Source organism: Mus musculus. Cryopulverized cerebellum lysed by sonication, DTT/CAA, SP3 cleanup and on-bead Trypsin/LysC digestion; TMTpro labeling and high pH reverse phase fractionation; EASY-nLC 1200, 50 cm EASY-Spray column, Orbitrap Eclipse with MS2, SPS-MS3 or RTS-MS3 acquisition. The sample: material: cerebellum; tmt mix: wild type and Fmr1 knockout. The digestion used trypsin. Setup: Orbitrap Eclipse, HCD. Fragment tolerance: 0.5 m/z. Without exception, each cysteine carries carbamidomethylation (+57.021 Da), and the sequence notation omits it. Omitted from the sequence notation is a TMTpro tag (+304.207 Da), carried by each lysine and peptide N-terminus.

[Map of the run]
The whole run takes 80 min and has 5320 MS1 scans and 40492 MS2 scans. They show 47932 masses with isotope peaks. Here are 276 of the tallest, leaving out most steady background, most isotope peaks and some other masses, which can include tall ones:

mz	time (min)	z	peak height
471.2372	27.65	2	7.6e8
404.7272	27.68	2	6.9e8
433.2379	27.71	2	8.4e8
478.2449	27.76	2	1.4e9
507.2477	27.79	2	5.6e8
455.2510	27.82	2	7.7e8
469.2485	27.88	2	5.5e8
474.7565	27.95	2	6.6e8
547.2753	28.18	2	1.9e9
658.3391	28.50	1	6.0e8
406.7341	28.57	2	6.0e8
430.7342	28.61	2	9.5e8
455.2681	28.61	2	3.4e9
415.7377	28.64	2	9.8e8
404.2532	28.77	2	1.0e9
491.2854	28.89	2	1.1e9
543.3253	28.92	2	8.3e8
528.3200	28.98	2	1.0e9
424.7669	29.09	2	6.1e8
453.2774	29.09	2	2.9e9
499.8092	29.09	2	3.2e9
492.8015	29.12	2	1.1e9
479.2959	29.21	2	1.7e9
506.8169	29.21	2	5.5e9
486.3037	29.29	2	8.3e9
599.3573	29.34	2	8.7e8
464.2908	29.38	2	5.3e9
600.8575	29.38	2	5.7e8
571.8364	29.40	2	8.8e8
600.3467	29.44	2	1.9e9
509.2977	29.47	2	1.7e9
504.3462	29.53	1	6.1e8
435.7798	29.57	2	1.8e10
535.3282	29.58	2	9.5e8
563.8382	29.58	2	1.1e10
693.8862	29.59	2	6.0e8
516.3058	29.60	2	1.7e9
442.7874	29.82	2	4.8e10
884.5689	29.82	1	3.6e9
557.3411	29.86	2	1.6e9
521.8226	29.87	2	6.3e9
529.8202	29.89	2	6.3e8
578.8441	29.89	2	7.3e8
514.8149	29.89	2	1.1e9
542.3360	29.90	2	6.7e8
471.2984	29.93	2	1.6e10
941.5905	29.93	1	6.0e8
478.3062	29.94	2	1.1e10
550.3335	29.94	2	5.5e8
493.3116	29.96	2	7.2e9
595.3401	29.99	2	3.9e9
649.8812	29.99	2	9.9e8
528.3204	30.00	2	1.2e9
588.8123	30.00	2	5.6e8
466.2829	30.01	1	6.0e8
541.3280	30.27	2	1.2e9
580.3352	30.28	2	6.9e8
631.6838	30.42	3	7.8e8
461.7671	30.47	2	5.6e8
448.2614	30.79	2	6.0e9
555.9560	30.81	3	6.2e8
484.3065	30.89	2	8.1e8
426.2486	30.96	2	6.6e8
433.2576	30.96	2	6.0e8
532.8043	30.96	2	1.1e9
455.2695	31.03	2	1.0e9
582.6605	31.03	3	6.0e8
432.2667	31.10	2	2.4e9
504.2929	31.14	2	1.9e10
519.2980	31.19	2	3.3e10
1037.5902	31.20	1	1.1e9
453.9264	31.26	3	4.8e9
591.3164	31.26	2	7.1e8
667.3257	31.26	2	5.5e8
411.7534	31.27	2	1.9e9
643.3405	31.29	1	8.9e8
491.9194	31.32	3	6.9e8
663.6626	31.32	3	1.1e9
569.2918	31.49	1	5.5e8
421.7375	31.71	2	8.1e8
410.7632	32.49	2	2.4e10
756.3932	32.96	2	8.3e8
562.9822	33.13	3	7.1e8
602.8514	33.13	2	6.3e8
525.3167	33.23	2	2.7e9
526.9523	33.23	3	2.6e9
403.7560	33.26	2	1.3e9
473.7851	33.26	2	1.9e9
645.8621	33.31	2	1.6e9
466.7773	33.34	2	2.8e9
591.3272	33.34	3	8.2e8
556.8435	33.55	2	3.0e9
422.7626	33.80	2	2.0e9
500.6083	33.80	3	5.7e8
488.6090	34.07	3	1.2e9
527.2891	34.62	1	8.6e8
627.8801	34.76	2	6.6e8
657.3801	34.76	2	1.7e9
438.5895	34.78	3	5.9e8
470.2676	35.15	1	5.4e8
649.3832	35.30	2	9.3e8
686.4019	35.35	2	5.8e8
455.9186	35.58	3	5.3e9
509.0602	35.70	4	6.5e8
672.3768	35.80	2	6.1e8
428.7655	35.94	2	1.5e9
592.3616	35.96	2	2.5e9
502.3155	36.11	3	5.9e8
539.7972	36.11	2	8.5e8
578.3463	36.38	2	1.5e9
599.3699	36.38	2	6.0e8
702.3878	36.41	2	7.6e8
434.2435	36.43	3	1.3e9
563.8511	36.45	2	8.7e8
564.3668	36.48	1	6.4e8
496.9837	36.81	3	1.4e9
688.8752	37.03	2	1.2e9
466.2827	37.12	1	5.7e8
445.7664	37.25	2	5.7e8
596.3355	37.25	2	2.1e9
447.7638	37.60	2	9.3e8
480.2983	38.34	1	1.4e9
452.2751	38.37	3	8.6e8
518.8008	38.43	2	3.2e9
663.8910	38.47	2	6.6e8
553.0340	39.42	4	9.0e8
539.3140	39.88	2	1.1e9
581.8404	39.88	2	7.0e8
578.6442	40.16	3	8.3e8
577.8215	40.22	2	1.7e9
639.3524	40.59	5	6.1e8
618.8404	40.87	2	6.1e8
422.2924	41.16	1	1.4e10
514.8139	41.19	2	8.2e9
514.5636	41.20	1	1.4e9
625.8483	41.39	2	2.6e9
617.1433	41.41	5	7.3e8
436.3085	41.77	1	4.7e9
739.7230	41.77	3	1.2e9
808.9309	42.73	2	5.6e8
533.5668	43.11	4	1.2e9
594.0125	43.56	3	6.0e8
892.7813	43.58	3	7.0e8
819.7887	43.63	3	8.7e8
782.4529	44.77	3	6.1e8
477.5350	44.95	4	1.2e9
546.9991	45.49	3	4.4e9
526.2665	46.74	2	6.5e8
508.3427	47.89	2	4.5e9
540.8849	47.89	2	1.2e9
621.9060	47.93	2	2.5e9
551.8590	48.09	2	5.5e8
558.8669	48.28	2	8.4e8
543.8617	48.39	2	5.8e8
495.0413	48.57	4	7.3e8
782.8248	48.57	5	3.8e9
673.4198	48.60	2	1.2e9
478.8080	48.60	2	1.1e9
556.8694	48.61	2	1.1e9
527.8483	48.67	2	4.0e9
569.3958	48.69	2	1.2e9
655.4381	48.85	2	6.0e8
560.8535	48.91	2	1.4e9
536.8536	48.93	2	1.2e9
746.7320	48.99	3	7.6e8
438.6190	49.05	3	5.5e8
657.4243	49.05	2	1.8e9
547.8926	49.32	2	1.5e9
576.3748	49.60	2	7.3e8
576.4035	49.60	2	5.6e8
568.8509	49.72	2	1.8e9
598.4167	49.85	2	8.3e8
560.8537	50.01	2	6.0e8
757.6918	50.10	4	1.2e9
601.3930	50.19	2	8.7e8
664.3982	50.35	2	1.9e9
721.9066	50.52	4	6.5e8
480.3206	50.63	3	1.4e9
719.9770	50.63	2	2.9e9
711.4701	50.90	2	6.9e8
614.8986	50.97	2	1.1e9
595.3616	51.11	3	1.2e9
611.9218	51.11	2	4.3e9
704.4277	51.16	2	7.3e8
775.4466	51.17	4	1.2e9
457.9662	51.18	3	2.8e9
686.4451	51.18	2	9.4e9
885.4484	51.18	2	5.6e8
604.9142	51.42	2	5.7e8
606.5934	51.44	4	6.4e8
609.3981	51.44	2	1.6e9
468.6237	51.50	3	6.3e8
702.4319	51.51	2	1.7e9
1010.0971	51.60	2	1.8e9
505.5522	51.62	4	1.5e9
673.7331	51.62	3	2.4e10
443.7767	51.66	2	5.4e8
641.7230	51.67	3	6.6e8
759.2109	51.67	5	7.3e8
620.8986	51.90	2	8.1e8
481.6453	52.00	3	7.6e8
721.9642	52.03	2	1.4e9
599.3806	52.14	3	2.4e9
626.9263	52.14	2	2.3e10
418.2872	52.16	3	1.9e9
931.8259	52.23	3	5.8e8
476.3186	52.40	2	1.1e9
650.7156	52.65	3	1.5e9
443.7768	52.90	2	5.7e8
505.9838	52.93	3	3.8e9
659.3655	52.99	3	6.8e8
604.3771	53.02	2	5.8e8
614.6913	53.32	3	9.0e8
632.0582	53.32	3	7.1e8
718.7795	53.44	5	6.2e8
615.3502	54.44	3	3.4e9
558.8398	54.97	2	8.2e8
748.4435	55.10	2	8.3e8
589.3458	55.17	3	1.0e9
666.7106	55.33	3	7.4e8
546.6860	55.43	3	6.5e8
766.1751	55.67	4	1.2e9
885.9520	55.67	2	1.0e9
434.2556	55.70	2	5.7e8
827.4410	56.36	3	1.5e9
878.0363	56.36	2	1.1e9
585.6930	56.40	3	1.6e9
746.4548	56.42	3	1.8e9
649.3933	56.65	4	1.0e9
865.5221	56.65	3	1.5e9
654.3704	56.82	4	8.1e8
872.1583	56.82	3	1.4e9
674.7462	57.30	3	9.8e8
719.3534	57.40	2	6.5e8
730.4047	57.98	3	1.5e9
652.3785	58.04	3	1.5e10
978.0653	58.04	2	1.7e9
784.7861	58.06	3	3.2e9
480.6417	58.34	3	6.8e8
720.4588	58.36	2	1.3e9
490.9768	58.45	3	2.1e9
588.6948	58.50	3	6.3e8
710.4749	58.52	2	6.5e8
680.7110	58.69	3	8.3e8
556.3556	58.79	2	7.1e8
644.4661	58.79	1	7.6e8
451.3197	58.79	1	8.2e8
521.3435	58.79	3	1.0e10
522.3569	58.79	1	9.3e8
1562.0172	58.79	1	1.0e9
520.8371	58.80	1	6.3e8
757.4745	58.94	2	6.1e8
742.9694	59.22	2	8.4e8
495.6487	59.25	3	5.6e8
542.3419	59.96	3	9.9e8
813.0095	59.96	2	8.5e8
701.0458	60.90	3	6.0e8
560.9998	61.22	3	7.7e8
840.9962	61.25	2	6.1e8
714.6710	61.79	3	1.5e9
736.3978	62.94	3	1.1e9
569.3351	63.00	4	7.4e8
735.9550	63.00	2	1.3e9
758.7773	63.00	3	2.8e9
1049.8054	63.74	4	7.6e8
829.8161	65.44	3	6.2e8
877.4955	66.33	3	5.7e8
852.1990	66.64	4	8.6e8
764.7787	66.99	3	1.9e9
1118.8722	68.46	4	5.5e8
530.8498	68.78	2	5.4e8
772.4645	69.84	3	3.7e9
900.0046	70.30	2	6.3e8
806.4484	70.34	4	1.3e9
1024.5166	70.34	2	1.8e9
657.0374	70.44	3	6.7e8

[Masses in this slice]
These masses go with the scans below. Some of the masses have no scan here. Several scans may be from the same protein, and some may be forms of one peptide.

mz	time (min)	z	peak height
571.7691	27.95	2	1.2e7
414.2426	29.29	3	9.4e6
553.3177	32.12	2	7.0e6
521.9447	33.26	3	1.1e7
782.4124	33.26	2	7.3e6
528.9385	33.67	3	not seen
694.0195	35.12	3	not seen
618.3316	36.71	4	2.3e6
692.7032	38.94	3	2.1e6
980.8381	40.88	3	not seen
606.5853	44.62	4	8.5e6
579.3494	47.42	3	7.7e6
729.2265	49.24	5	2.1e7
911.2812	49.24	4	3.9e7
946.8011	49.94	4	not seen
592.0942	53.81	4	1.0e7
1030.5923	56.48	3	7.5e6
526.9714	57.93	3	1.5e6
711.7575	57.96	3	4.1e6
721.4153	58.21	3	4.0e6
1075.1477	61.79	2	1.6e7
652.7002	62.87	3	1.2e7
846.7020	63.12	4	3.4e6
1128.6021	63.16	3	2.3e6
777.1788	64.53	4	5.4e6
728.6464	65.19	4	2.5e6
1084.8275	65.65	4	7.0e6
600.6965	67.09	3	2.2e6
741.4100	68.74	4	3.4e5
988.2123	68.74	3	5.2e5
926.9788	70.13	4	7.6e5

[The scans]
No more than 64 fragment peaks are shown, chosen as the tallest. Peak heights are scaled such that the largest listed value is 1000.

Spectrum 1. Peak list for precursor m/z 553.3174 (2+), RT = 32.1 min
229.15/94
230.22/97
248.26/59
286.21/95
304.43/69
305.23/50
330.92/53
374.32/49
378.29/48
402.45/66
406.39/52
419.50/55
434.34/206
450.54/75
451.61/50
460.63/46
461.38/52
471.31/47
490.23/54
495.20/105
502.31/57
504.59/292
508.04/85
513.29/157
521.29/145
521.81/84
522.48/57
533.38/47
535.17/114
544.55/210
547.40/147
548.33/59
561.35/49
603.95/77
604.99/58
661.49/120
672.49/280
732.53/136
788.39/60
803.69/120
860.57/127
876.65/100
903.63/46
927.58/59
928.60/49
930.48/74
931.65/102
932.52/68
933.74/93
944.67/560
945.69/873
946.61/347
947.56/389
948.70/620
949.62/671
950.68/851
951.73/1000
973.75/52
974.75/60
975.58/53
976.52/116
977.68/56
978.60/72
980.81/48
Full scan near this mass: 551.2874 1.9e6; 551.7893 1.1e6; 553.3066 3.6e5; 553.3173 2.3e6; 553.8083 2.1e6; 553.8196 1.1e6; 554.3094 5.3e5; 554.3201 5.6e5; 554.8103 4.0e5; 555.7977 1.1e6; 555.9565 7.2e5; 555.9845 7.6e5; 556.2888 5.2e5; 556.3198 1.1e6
Assignments:
y4 374.32
y6 502.31
y8 672.49
b1 434.34
b4 661.49
b5 732.53
b6 803.69
b7 860.57
b8 931.65
y2-NH3 229.15
y3-NH3 286.21
a1 406.39
a8 903.63
precursor-H2O++ 544.55
b8 isotope 932.52
Call: EGLGAAGAR
Chance of being right: 90%
Source protein: Membrane-associated guanylate kinase, WW and PDZ domain-containing protein 2 (mKIAA0705, Q80TU0)

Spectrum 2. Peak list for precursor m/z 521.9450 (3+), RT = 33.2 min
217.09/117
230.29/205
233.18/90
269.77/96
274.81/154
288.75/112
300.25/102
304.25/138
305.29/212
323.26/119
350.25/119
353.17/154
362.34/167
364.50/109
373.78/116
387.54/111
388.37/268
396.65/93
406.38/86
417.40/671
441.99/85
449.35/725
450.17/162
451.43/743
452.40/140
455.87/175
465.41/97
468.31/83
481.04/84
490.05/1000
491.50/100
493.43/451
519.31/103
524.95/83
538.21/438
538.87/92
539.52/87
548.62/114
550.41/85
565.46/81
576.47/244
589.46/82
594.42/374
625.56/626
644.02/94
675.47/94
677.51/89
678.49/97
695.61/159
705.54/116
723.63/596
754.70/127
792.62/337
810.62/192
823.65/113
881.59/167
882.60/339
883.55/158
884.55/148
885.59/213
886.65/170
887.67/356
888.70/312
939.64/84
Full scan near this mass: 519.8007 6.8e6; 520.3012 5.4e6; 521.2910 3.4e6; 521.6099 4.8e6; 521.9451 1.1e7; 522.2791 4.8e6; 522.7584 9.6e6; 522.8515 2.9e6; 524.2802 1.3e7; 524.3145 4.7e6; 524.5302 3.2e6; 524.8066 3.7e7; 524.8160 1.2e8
Assignments:
y1 451.43
y2++ 269.77
y3 625.56
b2 493.43
b3 594.42
b4 723.63
b6 939.64
b3-H2O 576.47
a2 465.41
b1 or b4++ 362.34
y1 isotope 452.40
Call: GMTESESSK
Chance of being right: 90%
Source protein: Zinc transporter ZIP10 (Slc39a10, Q6P5F6)

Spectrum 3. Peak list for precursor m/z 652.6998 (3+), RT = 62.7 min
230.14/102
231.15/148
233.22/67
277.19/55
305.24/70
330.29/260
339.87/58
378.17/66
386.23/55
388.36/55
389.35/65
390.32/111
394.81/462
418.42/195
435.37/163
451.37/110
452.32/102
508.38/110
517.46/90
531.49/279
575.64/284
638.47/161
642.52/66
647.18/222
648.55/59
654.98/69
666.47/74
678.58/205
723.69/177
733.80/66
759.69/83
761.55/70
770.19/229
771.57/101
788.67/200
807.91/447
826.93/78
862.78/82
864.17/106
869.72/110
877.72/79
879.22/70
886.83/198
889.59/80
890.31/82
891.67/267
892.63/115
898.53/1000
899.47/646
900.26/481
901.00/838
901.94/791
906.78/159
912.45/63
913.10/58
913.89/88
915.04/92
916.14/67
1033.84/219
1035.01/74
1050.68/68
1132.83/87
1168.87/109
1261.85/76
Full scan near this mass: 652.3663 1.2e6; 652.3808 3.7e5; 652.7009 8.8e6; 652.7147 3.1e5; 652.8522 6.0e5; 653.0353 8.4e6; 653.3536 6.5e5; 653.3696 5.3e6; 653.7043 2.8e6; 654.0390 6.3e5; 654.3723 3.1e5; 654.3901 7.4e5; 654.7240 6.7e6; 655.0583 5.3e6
Assignments:
y3 389.35
y5++ 330.29
y6 788.67
y6++ 394.81
y8 1050.68
y9++ 575.64
y12++ 770.19
b1 418.42
b2 531.49
b3 678.58
b4 807.91
b5 906.78
b7 1168.87
b12++ 891.67
y5-NH3 642.52
y6-NH3 771.57
y10-NH3 1261.85
a1 390.32
precursor-H2O+++ 647.18
Call: LLFEVFDENRLTR
Chance of being right: 85%
Runners-up: ILFEVFDENRLTR (confidence 10%)
Leucine and isoleucine cannot be told apart here.
Source protein: E3 ubiquitin-protein ligase NEDD4-like (Nedd4l, Q8CFI0) (or a close relative)

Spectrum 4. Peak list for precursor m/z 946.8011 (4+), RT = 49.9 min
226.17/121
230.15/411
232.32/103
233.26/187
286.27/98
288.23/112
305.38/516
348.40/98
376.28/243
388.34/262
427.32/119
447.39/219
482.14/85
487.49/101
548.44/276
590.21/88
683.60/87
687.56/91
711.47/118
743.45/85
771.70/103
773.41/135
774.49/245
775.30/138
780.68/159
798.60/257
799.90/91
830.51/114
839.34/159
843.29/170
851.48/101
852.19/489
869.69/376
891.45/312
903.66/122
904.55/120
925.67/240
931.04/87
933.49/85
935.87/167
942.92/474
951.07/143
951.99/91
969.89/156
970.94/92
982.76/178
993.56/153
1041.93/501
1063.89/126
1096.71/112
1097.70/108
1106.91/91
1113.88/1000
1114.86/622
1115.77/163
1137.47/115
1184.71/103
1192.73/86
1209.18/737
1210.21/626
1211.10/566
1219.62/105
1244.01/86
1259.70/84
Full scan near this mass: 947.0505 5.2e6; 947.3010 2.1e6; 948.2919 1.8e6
Assignments:
y4 487.49
y6 687.56
y7 774.49
y8 903.66
y10 1113.88
y14++ 942.92
y15++ 993.56
y16++ 1041.93
b1 376.28
b2 447.39
b3 548.44
b4 711.47
b5 798.60
b6 869.69
b7 982.76
b8 1096.71
b11++ 852.19
b13++ 951.07
b15++ 1063.89
b17+++ 891.45
y2-NH3 286.27
b6-H2O 851.48
a1 348.40
y7 isotope 775.30
y10 isotope 1114.86
Call: AATYSALNSSKPTPQLKPIESSILAQR
Chance of being right: 99%
Source protein: Ribosomal protein S6 kinase alpha-1 (Rps6ka1, P18653)

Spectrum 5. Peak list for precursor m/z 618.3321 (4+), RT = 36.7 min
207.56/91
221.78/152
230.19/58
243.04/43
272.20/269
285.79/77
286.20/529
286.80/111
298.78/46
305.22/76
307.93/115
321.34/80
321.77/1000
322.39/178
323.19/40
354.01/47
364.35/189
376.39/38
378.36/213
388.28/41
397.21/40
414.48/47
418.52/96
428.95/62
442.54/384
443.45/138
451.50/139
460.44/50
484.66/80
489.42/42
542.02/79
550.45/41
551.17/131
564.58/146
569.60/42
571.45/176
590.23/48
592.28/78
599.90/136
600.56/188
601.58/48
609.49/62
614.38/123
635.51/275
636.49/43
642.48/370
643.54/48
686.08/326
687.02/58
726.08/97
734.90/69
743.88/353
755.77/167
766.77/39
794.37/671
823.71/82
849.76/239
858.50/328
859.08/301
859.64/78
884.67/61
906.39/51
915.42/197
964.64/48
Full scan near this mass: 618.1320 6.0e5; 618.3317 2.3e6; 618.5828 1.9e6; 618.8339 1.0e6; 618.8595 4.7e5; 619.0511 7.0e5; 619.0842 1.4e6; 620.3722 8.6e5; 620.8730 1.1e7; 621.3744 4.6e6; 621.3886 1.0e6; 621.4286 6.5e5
Assignments:
y1 451.50
y2 550.45
y3++ 354.01
y5 964.64
y6++ 564.58
y7++ 599.90
y8++ 635.51
y9++ 686.08
y10++ 743.88
y11++ 794.37
y12++ 858.50
y13++ 915.42
b1 442.54
b1++ 221.78
b2 571.45
b2++ 286.20
b3 642.48
b3++ 321.77
b4++ 378.36
b5 884.67
b7++ 551.17
y12-H2O++ 849.76
a1 414.48
b1 isotope 443.45
b3 isotope 643.54
Call: HEAIETDTAAYEERVK
Chance of being right: 99%
Source protein: Spectrin beta chain, erythrocytic (Sptb, P15508)

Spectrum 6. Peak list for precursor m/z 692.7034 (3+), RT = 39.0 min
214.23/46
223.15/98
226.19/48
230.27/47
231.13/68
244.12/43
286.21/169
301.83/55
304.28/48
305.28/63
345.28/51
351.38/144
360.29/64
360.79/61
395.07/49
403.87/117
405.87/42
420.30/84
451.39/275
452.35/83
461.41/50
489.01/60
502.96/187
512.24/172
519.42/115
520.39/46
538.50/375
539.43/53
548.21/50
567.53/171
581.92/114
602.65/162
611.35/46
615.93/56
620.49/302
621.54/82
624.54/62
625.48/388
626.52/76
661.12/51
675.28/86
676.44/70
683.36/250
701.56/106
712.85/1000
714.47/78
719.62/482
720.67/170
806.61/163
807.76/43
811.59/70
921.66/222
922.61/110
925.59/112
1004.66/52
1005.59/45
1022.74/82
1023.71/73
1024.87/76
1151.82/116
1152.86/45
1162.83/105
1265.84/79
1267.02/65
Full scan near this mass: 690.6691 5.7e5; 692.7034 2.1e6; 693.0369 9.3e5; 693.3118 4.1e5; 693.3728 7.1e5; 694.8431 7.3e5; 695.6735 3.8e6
Assignments:
y1 451.39
y2 538.50
y3 625.48
y5 811.59
y6 925.59
b1 420.30
b2 519.42
b3 620.49
b4 719.62
b5 806.61
b5++ 403.87
b6 921.66
b7 1022.74
b7++ 512.24
b8 1151.82
b9 1265.84
b4-H2O 701.56
b7-H2O 1004.66
b7-H2O++ 502.96
b8-H2O++ 567.53
b9-H2O++ 624.54
y1 isotope 452.35
y2 isotope 539.43
b3 isotope 621.54
y3 isotope 626.52
b4 isotope 720.67
b5 isotope 807.76
b6 isotope 922.61
b8 isotope 1152.86
b9 isotope 1267.02
Call: DVTVSDTENVSSSK
Chance of being right: 99%
Source protein: Zinc finger protein 280D (Znf280d, Q68FE8)

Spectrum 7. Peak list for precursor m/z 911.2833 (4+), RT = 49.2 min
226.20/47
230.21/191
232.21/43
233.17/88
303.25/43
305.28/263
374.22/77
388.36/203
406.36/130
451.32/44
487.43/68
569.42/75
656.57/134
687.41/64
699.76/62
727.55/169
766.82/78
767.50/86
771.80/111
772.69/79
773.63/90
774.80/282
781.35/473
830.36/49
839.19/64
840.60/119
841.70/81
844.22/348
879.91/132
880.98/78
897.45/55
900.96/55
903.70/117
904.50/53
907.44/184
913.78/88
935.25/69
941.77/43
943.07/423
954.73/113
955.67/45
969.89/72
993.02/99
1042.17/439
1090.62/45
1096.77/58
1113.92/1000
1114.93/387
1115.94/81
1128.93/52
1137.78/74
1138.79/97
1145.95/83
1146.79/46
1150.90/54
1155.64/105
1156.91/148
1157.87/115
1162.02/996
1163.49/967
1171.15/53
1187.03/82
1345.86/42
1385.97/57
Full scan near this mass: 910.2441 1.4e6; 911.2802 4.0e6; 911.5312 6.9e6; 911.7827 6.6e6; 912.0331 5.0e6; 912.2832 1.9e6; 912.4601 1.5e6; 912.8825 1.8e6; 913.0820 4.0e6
Compared with scan 4, this peptide measures about 142.07 Da lighter. Recurring here: scan 4's y4, y7, y8 and y10. Moved by the same mass: that scan's b3 to 406.36 (b1 here), b4 to 569.42 (b2 here), b5 to 656.57 (b3 here), b6 to 727.55 (b4 here), b7 to 840.60 (b5 here).
Assignments:
y2 303.25
y4 487.43
y7 774.80
y8 903.70
y10 1113.92
y11++ 773.63
y12++ 830.36
b1 406.36
b2 569.42
b3 656.57
b4 727.55
b5 840.60
b6 954.73
b9++ 781.35
b13++ 993.02
b15+++ 844.22
b24+++ 1156.91
y10-NH3 1096.77
b5 isotope 841.70
y8 isotope 904.50
b6 isotope 955.67
y10 isotope 1114.93
Call: TYSALNSSKPTPQLKPIESSILAQR
Chance of being right: 99%
Source protein: Ribosomal protein S6 kinase alpha-1 (Rps6ka1, P18653)

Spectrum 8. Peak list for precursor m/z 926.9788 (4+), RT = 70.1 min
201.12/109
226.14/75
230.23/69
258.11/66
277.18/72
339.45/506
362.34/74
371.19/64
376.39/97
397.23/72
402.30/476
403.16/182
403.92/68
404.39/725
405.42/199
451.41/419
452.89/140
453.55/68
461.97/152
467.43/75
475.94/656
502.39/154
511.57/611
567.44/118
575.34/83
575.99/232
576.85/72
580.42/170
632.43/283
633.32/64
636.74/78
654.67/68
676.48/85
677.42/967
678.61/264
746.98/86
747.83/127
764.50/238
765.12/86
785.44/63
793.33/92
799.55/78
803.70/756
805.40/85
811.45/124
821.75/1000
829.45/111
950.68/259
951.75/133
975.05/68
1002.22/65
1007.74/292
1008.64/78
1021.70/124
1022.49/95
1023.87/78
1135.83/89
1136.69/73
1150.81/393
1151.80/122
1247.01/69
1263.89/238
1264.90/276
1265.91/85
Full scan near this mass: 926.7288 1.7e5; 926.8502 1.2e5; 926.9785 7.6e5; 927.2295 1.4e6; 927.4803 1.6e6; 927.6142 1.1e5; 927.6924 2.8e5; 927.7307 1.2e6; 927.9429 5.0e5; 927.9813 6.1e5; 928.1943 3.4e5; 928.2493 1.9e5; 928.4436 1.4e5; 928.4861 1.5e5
Assignments:
y1 451.41
y2 580.42
y3 677.42
y3++ 339.45
y4 764.50
y5 821.75
y6 1007.74
y7 1135.83
y8 1264.90
b1 404.39
b3 632.43
b5 803.70
b6 950.68
b6++ 475.94
b7 1021.70
b7++ 511.57
b8 1150.81
b9 1263.89
y15-H2O++ 1002.22
b5-H2O 785.44
b16-H2O++ 975.05
a1 376.39
b1 isotope 405.42
b3 isotope 633.32
y3 isotope 678.61
b6 isotope 951.75
y6 isotope 1008.64
y7 isotope 1136.69
b8 isotope 1151.80
y8 isotope 1265.91
Call: VPMNGFAELYGSNGPQLFTIEQWGSPEK
Chance of being right: 99%
Source protein: E3 ubiquitin-protein ligase NEDD4-like (Nedd4l, Q8CFI0)

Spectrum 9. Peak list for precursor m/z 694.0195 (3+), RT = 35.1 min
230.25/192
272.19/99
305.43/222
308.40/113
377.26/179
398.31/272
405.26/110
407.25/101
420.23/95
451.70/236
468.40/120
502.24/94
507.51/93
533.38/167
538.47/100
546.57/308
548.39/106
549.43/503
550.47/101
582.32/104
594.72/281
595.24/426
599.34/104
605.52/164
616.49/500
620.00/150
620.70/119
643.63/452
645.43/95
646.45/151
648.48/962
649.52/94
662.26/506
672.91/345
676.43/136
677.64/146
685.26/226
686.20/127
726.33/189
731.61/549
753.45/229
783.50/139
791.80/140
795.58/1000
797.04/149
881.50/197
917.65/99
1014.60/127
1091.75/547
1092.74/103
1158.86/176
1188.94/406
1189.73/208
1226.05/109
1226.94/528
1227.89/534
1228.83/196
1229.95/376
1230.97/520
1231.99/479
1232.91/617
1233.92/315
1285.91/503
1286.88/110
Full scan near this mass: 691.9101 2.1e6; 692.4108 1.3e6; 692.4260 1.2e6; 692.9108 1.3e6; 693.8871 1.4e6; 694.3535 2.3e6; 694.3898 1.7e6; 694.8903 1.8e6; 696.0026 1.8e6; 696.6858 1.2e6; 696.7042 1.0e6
Assignments:
y5 616.49
y6 753.45
y7 881.50
y9 1091.75
y9++ 546.57
y10++ 595.24
y11 1285.91
y11++ 643.63
b2 549.43
b3 648.48
b4 795.58
b2 isotope 550.47
b3 isotope 649.52
y9 isotope 1092.74
y11 isotope 1286.88
Call: DEVM(+15.99)PPPLQHPQTDR
Chance of being right: 99%
Source protein: Striatin-interacting protein 1 (Strip1, Q8C079)

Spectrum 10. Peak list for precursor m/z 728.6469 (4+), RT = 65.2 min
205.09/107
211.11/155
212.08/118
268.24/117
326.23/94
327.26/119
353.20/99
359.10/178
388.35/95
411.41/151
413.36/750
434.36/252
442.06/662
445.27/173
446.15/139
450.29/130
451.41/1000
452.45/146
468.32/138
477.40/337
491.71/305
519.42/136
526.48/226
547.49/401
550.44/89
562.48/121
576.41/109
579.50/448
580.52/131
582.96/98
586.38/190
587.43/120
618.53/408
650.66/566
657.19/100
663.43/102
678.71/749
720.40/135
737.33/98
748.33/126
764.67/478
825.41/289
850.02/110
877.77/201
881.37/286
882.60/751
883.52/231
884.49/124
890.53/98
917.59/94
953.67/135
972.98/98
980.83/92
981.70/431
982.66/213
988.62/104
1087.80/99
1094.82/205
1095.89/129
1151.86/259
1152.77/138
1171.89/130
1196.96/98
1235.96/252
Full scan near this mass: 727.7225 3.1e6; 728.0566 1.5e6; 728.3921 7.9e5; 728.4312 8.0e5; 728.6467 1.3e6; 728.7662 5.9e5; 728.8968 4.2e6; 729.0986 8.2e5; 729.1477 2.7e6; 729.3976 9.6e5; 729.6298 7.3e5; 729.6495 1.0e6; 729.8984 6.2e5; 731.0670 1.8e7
Assignments:
y1 451.41
y2 579.50
y3 650.66
y4 764.67
y5 877.77
y8 1235.96
y8++ 618.53
y13++ 881.37
b1 434.36
b2 547.49
b3 678.71
b4 825.41
b4++ 413.36
b5 882.60
b5++ 442.06
b6 981.70
b6++ 491.71
b7 1094.82
b8 1151.86
y2-NH3 562.48
a6 953.67
y1 isotope 452.45
y2 isotope 580.52
b5 isotope 883.52
b6 isotope 982.66
b7 isotope 1095.89
b8 isotope 1152.77
Call: ELMM(+15.99)GVLGPLSIDPNM(+15.99)LNAQK
Chance of being right: 65%
Runners-up: ELM(+15.99)MGVLGPLSIDPNM(+15.99)LNAQK (confidence 35%)
The doubt is over which residue is modified.
Source protein: a variant or close relative of Microtubule-actin cross-linking factor 1, isoforms 1/2/3/4 (Macf1, Q9QXZ0)

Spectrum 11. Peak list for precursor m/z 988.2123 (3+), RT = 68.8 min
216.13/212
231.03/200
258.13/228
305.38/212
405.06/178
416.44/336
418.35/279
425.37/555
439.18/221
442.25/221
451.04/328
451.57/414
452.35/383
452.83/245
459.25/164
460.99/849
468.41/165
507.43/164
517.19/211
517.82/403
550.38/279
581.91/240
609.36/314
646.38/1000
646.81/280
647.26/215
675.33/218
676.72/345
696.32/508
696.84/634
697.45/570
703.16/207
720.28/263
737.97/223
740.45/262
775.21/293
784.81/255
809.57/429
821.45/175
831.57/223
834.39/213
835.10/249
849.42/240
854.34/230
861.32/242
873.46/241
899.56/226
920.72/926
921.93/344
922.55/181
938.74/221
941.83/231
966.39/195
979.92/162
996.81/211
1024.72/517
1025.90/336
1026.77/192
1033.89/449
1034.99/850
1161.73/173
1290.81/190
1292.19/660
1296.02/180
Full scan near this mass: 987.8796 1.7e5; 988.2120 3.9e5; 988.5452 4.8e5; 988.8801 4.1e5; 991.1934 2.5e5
Assignments:
y1 451.57
y3 609.36
y3++ 305.38
y4 696.32
y5 809.57
y7 1024.72
y10 1296.02
b1 418.35
b5 849.42
b6 920.72
b7 1033.89
b8 1161.73
b9 1290.81
b12++ 834.39
b5-H2O 831.57
b11-H2O++ 775.21
y7 isotope 1025.90
Call: LNTSEALQELYTGTISQISSAK
Chance of being right: 99%
Source protein: Microtubule-actin cross-linking factor 1, isoforms 1/2/3/4 (Macf1, Q9QXZ0)

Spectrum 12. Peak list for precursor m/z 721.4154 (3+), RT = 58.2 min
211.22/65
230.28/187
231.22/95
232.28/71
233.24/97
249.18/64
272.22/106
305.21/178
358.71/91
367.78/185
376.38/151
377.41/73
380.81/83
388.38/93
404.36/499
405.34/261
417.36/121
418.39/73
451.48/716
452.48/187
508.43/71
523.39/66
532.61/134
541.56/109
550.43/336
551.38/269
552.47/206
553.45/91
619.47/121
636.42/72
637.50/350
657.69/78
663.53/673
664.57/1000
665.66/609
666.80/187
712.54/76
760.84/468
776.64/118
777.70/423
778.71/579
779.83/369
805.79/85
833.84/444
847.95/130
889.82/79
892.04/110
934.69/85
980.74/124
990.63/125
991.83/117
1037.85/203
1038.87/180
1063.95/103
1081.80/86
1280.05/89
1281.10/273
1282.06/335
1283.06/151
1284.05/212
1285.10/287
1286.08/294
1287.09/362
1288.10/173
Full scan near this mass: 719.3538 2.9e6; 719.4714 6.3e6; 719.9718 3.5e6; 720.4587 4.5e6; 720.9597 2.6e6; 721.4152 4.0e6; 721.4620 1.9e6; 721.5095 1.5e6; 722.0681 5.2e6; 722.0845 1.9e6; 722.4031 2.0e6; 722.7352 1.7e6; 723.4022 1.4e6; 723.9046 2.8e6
Assignments:
y1 451.48
y3 663.53
y4 760.84
y4++ 380.81
y6 934.69
b4 637.50
b6 833.84
b7 980.74
b4-H2O 619.47
y7++ or b8++ 541.56
y2 or b3 550.43
y7 or b8 1081.80
y1 isotope 452.48
Call: STGSPVFTFSSPIVK
Chance of being right: 99%
Source protein: Nuclear pore complex protein Nup153 (Nup153, E9Q3G8)

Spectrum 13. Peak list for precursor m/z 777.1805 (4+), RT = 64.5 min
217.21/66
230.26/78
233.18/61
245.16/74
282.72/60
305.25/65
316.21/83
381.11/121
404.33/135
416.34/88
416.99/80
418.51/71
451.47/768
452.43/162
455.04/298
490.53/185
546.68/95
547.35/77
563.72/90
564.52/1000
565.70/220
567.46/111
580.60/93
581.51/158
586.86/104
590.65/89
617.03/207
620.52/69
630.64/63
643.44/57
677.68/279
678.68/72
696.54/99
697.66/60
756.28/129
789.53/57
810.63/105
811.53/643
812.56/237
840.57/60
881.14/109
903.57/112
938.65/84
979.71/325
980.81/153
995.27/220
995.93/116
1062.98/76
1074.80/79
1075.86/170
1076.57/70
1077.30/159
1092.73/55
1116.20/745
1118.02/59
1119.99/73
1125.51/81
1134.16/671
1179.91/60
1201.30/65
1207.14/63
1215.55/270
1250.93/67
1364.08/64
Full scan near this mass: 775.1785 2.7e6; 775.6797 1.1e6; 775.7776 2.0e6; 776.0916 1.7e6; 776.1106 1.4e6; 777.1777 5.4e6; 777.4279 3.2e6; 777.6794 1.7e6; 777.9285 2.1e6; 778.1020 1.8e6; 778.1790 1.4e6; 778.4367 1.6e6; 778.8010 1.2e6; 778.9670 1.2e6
Assignments:
y1 451.47
y2 564.52
y2++ 282.72
y3 677.68
y4 840.57
b1 404.33
b2 567.46
b3 696.54
b4 811.53
b5++ 455.04
b6 979.71
b6++ 490.53
b7 1092.73
b8++ 590.65
b11++ 756.28
b13++ 881.14
b15++ 995.27
b16++ 1076.57
b18++ 1215.55
y10-H2O++ 789.53
y1 isotope 452.43
y2 isotope 565.70
y3 isotope 678.68
b6 isotope 980.81
Call: VYEDPALSAIFLHNNYNYILK
Chance of being right: 99%
Source protein: Exocyst complex component 7 (Exoc7, O35250)

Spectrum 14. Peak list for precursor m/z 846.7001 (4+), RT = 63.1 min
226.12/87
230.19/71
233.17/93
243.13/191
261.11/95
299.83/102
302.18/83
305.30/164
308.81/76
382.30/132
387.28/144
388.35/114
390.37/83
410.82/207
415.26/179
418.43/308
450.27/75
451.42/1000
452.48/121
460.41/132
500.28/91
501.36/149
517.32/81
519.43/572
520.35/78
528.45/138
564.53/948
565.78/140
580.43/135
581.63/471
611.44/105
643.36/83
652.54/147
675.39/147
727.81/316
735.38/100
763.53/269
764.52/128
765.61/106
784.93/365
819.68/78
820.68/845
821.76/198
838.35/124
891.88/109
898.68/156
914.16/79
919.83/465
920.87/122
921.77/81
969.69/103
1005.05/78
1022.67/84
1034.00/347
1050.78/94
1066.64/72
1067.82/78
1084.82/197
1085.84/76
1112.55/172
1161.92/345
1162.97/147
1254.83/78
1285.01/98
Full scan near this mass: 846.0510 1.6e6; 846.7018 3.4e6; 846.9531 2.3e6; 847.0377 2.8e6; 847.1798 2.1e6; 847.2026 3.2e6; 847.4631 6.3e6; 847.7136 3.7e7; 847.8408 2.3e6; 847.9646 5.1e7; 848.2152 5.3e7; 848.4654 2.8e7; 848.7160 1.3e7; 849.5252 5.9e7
Assignments:
y1 451.42
y2 564.53
y3 727.81
y4 784.93
y5 898.68
y6 969.69
y7 1084.82
y9 1285.01
y17++ 1112.55
b1 418.43
b2 519.43
b3++ 308.81
b4 763.53
b5 820.68
b6 919.83
b7 1034.00
b8 1161.92
b8++ 581.63
b16++ 1050.78
y7-H2O 1066.64
y7-NH3 1067.82
a1 390.37
y1 isotope 452.48
b2 isotope 520.35
b4 isotope 764.52
b5 isotope 821.76
b6 isotope 920.87
y7 isotope 1085.84
b8 isotope 1162.97
Call: ITPFGVNQPGPYIM(+15.99)YTTVDANGYLK
Chance of being right: 98%
Source protein: T-cell immunomodulatory protein (Itfg1, Q99KW9)

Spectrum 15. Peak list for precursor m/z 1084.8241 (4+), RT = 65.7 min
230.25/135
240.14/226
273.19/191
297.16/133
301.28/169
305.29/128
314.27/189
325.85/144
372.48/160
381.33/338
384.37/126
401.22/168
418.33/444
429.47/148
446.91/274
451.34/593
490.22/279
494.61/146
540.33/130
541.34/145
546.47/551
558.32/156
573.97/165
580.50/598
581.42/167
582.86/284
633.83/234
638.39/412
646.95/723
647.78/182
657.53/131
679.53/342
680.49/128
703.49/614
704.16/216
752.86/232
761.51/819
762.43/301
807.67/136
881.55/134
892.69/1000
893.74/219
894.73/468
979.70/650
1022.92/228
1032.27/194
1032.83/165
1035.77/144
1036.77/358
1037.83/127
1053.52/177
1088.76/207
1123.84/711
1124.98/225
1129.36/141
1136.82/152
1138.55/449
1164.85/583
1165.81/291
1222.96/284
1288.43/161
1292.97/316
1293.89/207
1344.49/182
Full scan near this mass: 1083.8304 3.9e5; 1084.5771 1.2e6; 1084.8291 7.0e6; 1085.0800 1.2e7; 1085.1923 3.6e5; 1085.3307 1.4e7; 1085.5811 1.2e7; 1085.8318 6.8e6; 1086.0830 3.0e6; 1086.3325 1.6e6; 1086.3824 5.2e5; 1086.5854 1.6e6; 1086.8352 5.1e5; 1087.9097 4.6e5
Assignments:
y1 451.34
y2 580.50
y3 679.53
y4 807.67
y5 894.73
y7 1123.84
y8 1222.96
y16++ 1088.76
y17++ 1138.55
b1 418.33
b2 546.47
b4 761.51
b5 892.69
b6 979.70
b7 1036.77
b8 1164.85
b9 1292.97
a8 1136.82
y6 or b16-H2O++ 1022.92
y20++ or b21++ 1288.43
y2 isotope 581.42
y3 isotope 680.49
b4 isotope 762.43
b5 isotope 893.74
b7 isotope 1037.83
y7 isotope 1124.98
b8 isotope 1165.81
b9 isotope 1293.89
Call: LQSQMSGQQLVEQSNVVLSTLWESHVTQSQVEK
Chance of being right: 99%
Source protein: Bifunctional coenzyme A synthase (Coasy, Q9DBL7)

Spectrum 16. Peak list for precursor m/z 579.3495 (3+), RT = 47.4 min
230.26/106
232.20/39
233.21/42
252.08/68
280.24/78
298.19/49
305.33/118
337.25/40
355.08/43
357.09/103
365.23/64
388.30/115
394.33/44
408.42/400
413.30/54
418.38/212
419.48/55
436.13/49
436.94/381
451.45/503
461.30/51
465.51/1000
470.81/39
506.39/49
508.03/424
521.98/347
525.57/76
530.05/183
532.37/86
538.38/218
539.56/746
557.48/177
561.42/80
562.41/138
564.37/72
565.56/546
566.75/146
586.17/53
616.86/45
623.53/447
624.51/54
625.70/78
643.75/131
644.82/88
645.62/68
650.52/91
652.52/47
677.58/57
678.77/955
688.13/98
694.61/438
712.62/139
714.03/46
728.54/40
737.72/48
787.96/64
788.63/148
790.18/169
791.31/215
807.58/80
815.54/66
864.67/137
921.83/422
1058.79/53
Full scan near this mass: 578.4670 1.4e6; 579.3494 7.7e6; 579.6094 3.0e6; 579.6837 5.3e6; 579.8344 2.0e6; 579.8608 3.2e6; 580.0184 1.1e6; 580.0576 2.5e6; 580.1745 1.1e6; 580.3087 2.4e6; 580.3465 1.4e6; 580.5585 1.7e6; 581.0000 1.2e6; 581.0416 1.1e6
Assignments:
y1 451.45
y3 623.53
y4 694.61
y5 807.58
y6 864.67
y7 921.83
y8 1058.79
y8++ 530.05
b1 418.38
b2 565.56
b3 678.77
b4 815.54
b4++ 408.42
b5++ 436.94
b6++ 465.51
b7++ 521.98
b8++ 557.48
b9++ 586.17
b10++ 643.75
y4-NH3 677.58
b1 isotope 419.48
b2 isotope 566.75
y3 isotope 624.51
Call: LFIHGGLAGDK
Chance of being right: 99%
Source protein: Rab9 effector protein with kelch motifs (Rabepk, Q8VCH5)

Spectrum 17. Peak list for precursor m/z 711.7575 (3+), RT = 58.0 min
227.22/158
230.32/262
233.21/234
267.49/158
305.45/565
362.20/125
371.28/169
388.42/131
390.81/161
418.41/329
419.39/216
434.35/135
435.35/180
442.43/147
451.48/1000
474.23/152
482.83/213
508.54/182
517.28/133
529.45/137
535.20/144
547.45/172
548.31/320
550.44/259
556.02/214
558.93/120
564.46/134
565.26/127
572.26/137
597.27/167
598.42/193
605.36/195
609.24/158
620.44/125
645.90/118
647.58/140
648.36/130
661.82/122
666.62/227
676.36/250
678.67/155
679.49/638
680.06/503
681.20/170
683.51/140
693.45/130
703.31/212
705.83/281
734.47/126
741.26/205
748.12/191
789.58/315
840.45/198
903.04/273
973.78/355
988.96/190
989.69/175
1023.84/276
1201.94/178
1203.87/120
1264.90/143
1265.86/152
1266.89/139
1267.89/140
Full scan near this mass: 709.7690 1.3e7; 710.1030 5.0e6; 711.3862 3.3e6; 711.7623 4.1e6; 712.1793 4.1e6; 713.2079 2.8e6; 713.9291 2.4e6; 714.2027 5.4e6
Assignments:
y1 451.48
y2 550.44
y3 678.67
y6 1023.84
b1 418.41
b2 547.45
b3 676.36
b4 789.58
b6 973.78
b7++ 556.02
y1-NH3 434.35
b2-H2O 529.45
Call: LEELLAHPTFQVK
Chance of being right: 99%
Source protein: Nucleolar complex protein 4 homolog (Noc4l, Q8BHY2)

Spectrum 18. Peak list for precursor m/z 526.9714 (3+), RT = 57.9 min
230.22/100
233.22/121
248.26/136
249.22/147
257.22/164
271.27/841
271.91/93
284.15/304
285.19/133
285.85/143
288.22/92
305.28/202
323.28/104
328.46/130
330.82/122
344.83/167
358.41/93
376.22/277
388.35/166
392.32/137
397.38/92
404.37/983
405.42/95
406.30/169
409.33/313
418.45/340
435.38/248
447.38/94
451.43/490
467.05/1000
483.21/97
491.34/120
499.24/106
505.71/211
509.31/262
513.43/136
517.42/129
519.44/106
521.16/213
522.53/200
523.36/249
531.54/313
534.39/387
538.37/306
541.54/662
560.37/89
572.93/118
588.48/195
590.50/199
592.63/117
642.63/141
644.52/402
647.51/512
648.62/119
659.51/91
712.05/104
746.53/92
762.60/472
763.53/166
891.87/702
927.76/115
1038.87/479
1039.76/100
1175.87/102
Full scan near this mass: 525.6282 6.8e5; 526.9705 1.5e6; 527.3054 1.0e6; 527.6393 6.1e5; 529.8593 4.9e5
Assignments:
y2 288.22
y3 435.38
y4 534.39
y5 647.51
y6 762.60
y8 1038.87
y9 1175.87
y9++ 588.48
b1 404.37
b2 541.54
b3++ 344.83
b4++ 409.33
b5++ 467.05
b7++ 572.93
y4-NH3 517.42
a2 513.43
b2++ or y2-NH3 271.27
b6++ or b2-H2O 523.36
precursor-H2O+++ 521.16
b1 isotope 405.42
y5 isotope 648.62
y6 isotope 763.53
y8 isotope 1039.76
Call: VHFEDLVFLR
Chance of being right: 99%
Source protein: 1-phosphatidylinositol 4,5-bisphosphate phosphodiesterase epsilon-1 (Plce1, Q8K4S1)

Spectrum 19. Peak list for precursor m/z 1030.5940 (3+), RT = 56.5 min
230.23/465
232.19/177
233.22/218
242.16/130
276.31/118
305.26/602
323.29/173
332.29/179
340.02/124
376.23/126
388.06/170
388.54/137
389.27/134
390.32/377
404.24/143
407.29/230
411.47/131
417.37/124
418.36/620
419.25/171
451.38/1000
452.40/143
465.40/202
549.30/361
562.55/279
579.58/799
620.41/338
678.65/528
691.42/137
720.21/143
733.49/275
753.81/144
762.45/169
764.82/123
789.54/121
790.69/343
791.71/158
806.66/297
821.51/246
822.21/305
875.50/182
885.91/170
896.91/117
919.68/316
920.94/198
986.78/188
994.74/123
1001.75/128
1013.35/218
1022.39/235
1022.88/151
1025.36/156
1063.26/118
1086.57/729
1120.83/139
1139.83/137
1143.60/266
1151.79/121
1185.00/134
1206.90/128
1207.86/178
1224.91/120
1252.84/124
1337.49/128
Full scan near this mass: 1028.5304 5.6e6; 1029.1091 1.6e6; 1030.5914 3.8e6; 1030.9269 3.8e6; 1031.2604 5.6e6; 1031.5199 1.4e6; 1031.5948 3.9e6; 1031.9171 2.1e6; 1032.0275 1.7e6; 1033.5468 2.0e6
Assignments:
y1 451.38
y2 579.58
y3 678.65
y3++ 340.02
y4 806.66
y5 919.68
b1 418.36
b2 549.30
b3 620.41
b4 733.49
b5 790.69
b12++ 821.51
b15++ 986.78
b16++ 1022.39
b17++ 1086.57
b19++ 1206.90
y4-NH3 789.54
b8-NH3 1139.83
b9-NH3 1252.84
b16-H2O++ 1013.35
a1 390.32
b13++ or y21-H2O+++ 885.91
b1 isotope 419.25
y1 isotope 452.40
b5 isotope 791.71
Call: LMALGPIRLEQDQTTAQLQVQK
Chance of being right: 99%
Source protein: Microtubule-actin cross-linking factor 1, isoforms 1/2/3/4 (Macf1, Q9QXZ0)

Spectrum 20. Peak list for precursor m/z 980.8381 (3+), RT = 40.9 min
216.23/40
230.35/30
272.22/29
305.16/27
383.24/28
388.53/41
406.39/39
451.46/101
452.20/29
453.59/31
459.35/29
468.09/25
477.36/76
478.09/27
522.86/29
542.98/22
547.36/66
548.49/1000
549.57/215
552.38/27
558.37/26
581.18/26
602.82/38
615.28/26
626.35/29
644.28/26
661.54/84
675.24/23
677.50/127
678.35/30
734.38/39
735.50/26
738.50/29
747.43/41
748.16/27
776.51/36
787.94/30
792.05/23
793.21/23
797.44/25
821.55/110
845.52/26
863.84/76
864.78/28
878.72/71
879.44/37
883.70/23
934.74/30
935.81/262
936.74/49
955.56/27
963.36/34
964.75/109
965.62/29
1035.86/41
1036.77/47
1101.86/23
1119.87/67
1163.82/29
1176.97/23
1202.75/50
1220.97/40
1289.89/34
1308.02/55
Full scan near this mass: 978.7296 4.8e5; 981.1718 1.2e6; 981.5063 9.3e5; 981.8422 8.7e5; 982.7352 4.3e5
Assignments:
y1 451.46
y3 661.54
y4 776.51
y5 863.84
y6 964.75
y7 1035.86
y8 1163.82
b1 406.39
b2 477.36
b4 677.50
b6 821.55
b7 878.72
b8 935.81
b10 1119.87
b11-H2O 1202.75
y2 or b3 548.49
b4 isotope 678.35
y5 isotope 864.78
b8 isotope 936.74
y6 isotope 965.62
Call: TAAEGSGGPSTSQGVDAQATSDIPK
Chance of being right: 99%
Source protein: General transcription and DNA repair factor IIH helicase/translocase subunit XPB (Ercc3, P49135)

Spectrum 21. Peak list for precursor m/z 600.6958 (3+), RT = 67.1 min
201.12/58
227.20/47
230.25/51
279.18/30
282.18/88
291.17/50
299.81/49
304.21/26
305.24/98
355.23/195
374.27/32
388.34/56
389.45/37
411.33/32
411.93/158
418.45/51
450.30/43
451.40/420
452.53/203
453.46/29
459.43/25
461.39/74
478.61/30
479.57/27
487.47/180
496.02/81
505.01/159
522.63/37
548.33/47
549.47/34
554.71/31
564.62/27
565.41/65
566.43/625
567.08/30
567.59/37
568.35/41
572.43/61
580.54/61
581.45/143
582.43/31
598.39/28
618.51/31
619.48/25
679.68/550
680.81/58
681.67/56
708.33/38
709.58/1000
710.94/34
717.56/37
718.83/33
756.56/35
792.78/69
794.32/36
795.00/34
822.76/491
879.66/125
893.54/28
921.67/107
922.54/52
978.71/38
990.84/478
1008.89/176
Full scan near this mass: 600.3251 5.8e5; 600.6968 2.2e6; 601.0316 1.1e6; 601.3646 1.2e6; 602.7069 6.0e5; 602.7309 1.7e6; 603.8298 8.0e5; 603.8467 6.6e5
Assignments:
y1 451.40
y2 566.43
y3 679.68
y4 792.78
y5 879.66
y6 978.71
b2 581.45
b3 709.58
b4 822.76
b4++ 411.93
b5 921.67
b6 1008.89
b6++ 505.01
b6-H2O++ 496.02
b2 isotope 582.43
y3 isotope 680.81
b5 isotope 922.54
Call: FEQIVSILDK
Chance of being right: 99%
Source protein: Ephrin type-A receptor 3 (Epha3, P29319)

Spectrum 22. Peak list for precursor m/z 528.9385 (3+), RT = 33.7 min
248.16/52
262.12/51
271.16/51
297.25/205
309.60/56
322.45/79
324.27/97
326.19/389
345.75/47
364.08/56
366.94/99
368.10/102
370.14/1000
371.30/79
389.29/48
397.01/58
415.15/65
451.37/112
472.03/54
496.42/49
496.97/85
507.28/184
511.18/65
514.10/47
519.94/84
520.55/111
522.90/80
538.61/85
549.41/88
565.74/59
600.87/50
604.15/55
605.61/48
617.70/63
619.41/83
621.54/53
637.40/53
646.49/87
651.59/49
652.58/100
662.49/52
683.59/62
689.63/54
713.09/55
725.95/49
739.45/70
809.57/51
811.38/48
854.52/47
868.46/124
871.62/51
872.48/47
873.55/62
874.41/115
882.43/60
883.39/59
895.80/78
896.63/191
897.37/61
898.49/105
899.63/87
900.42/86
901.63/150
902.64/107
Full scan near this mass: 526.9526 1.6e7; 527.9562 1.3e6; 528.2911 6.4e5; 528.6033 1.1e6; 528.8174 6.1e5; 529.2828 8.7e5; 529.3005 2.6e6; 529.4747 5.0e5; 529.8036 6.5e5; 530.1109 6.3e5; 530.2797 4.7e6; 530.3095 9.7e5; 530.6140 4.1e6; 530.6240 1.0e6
Assignments: -
Call: no peptide assigned

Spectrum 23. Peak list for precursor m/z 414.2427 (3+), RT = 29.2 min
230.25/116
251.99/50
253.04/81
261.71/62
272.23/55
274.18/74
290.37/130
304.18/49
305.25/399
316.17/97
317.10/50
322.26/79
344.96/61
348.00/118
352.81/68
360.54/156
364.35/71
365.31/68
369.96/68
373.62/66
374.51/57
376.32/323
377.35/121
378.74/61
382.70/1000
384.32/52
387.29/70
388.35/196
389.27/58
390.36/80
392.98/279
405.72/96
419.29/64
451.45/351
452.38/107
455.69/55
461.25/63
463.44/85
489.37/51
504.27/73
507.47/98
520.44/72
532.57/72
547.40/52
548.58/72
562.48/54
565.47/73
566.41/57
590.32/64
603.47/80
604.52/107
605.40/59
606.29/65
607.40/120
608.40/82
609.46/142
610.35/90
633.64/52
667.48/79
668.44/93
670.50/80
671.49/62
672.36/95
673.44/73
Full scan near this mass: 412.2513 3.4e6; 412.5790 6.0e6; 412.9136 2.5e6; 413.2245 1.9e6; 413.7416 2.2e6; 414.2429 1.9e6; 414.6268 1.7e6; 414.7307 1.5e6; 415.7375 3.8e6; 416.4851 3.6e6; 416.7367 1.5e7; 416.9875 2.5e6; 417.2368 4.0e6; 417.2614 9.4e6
Assignments:
y1 451.45
y4++ 348.00
b4 547.40
b5 604.52
b6++ 360.54
b1 or y5++ 376.32
y1 isotope 452.38
Call: AGGGGDAK
Chance of being right: 70%
Source protein: Hepatocyte nuclear factor 3-alpha (Foxa1, P35582), if the peptide is right

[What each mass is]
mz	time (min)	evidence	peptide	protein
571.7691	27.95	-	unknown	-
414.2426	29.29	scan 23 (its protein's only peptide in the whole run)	AGGGGDAK (uncertain)	Foxa1, if the peptide is right (rests on one peptide)
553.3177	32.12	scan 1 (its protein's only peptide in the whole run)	EGLGAAGAR	Membrane-associated guanylate kinase, WW and PDZ domain-containing protein 2 (Q80TU0) (rests on one peptide)
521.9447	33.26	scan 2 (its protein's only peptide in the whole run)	GMTESESSK	Slc39a10 (rests on one peptide)
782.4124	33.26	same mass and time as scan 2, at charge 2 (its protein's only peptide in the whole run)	GMTESESSK	Slc39a10 (rests on one peptide)
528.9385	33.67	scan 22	unknown	-
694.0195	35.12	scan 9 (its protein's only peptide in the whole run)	DEVM(+15.99)PPPLQHPQTDR	Strip1 (rests on one peptide)
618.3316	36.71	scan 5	HEAIETDTAAYEERVK	Sptb
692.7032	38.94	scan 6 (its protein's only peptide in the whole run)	DVTVSDTENVSSSK	Znf280d (rests on one peptide)
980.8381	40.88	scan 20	TAAEGSGGPSTSQGVDAQATSDIPK	Ercc3
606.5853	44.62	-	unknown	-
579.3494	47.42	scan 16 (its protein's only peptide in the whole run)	LFIHGGLAGDK	Rabepk (rests on one peptide)
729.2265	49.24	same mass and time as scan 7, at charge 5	TYSALNSSKPTPQLKPIESSILAQR	Rps6ka1
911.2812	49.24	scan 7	TYSALNSSKPTPQLKPIESSILAQR	Rps6ka1
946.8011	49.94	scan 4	AATYSALNSSKPTPQLKPIESSILAQR	Rps6ka1
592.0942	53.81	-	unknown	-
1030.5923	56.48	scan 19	LMALGPIRLEQDQTTAQLQVQK	Macf1
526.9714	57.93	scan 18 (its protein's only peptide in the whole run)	VHFEDLVFLR	Plce1 (rests on one peptide)
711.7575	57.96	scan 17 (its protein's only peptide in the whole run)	LEELLAHPTFQVK	Noc4l (rests on one peptide)
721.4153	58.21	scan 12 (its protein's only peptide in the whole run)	STGSPVFTFSSPIVK	Nup153 (rests on one peptide)
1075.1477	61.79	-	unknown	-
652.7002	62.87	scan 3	LLFEVFDENRLTR	Nedd4l (or a close relative)
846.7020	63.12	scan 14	ITPFGVNQPGPYIM(+15.99)YTTVDANGYLK	Itfg1
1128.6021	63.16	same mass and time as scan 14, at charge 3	ITPFGVNQPGPYIM(+15.99)YTTVDANGYLK	Itfg1
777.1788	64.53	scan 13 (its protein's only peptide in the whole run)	VYEDPALSAIFLHNNYNYILK	Exoc7 (rests on one peptide)
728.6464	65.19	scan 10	ELMM(+15.99)GVLGPLSIDPNM(+15.99)LNAQK (site uncertain)	a variant or close relative of Macf1
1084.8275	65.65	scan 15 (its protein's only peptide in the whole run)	LQSQMSGQQLVEQSNVVLSTLWESHVTQSQVEK	Coasy (rests on one peptide)
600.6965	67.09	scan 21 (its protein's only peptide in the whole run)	FEQIVSILDK	Epha3 (rests on one peptide)
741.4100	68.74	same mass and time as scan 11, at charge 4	LNTSEALQELYTGTISQISSAK	Macf1
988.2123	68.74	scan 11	LNTSEALQELYTGTISQISSAK	Macf1
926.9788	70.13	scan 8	VPMNGFAELYGSNGPQLFTIEQWGSPEK	Nedd4l

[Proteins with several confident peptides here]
- Scans 3 and 8: 2 peptides of E3 ubiquitin-protein ligase NEDD4-like (Nedd4l, Q8CFI0). These scans cover residues 117-129 and 937-964 of its 1004 residues. 1 of the peptides could also come from a close relative.
- Scans 4 and 7: 2 peptides of Ribosomal protein S6 kinase alpha-1 (Rps6ka1, P18653). These scans cover residues 688-714 of its 724 residues.
- Scans 10, 11 and 19: 3 peptides of Microtubule-actin cross-linking factor 1, isoforms 1/2/3/4 (Macf1, Q9QXZ0) or of its close relatives.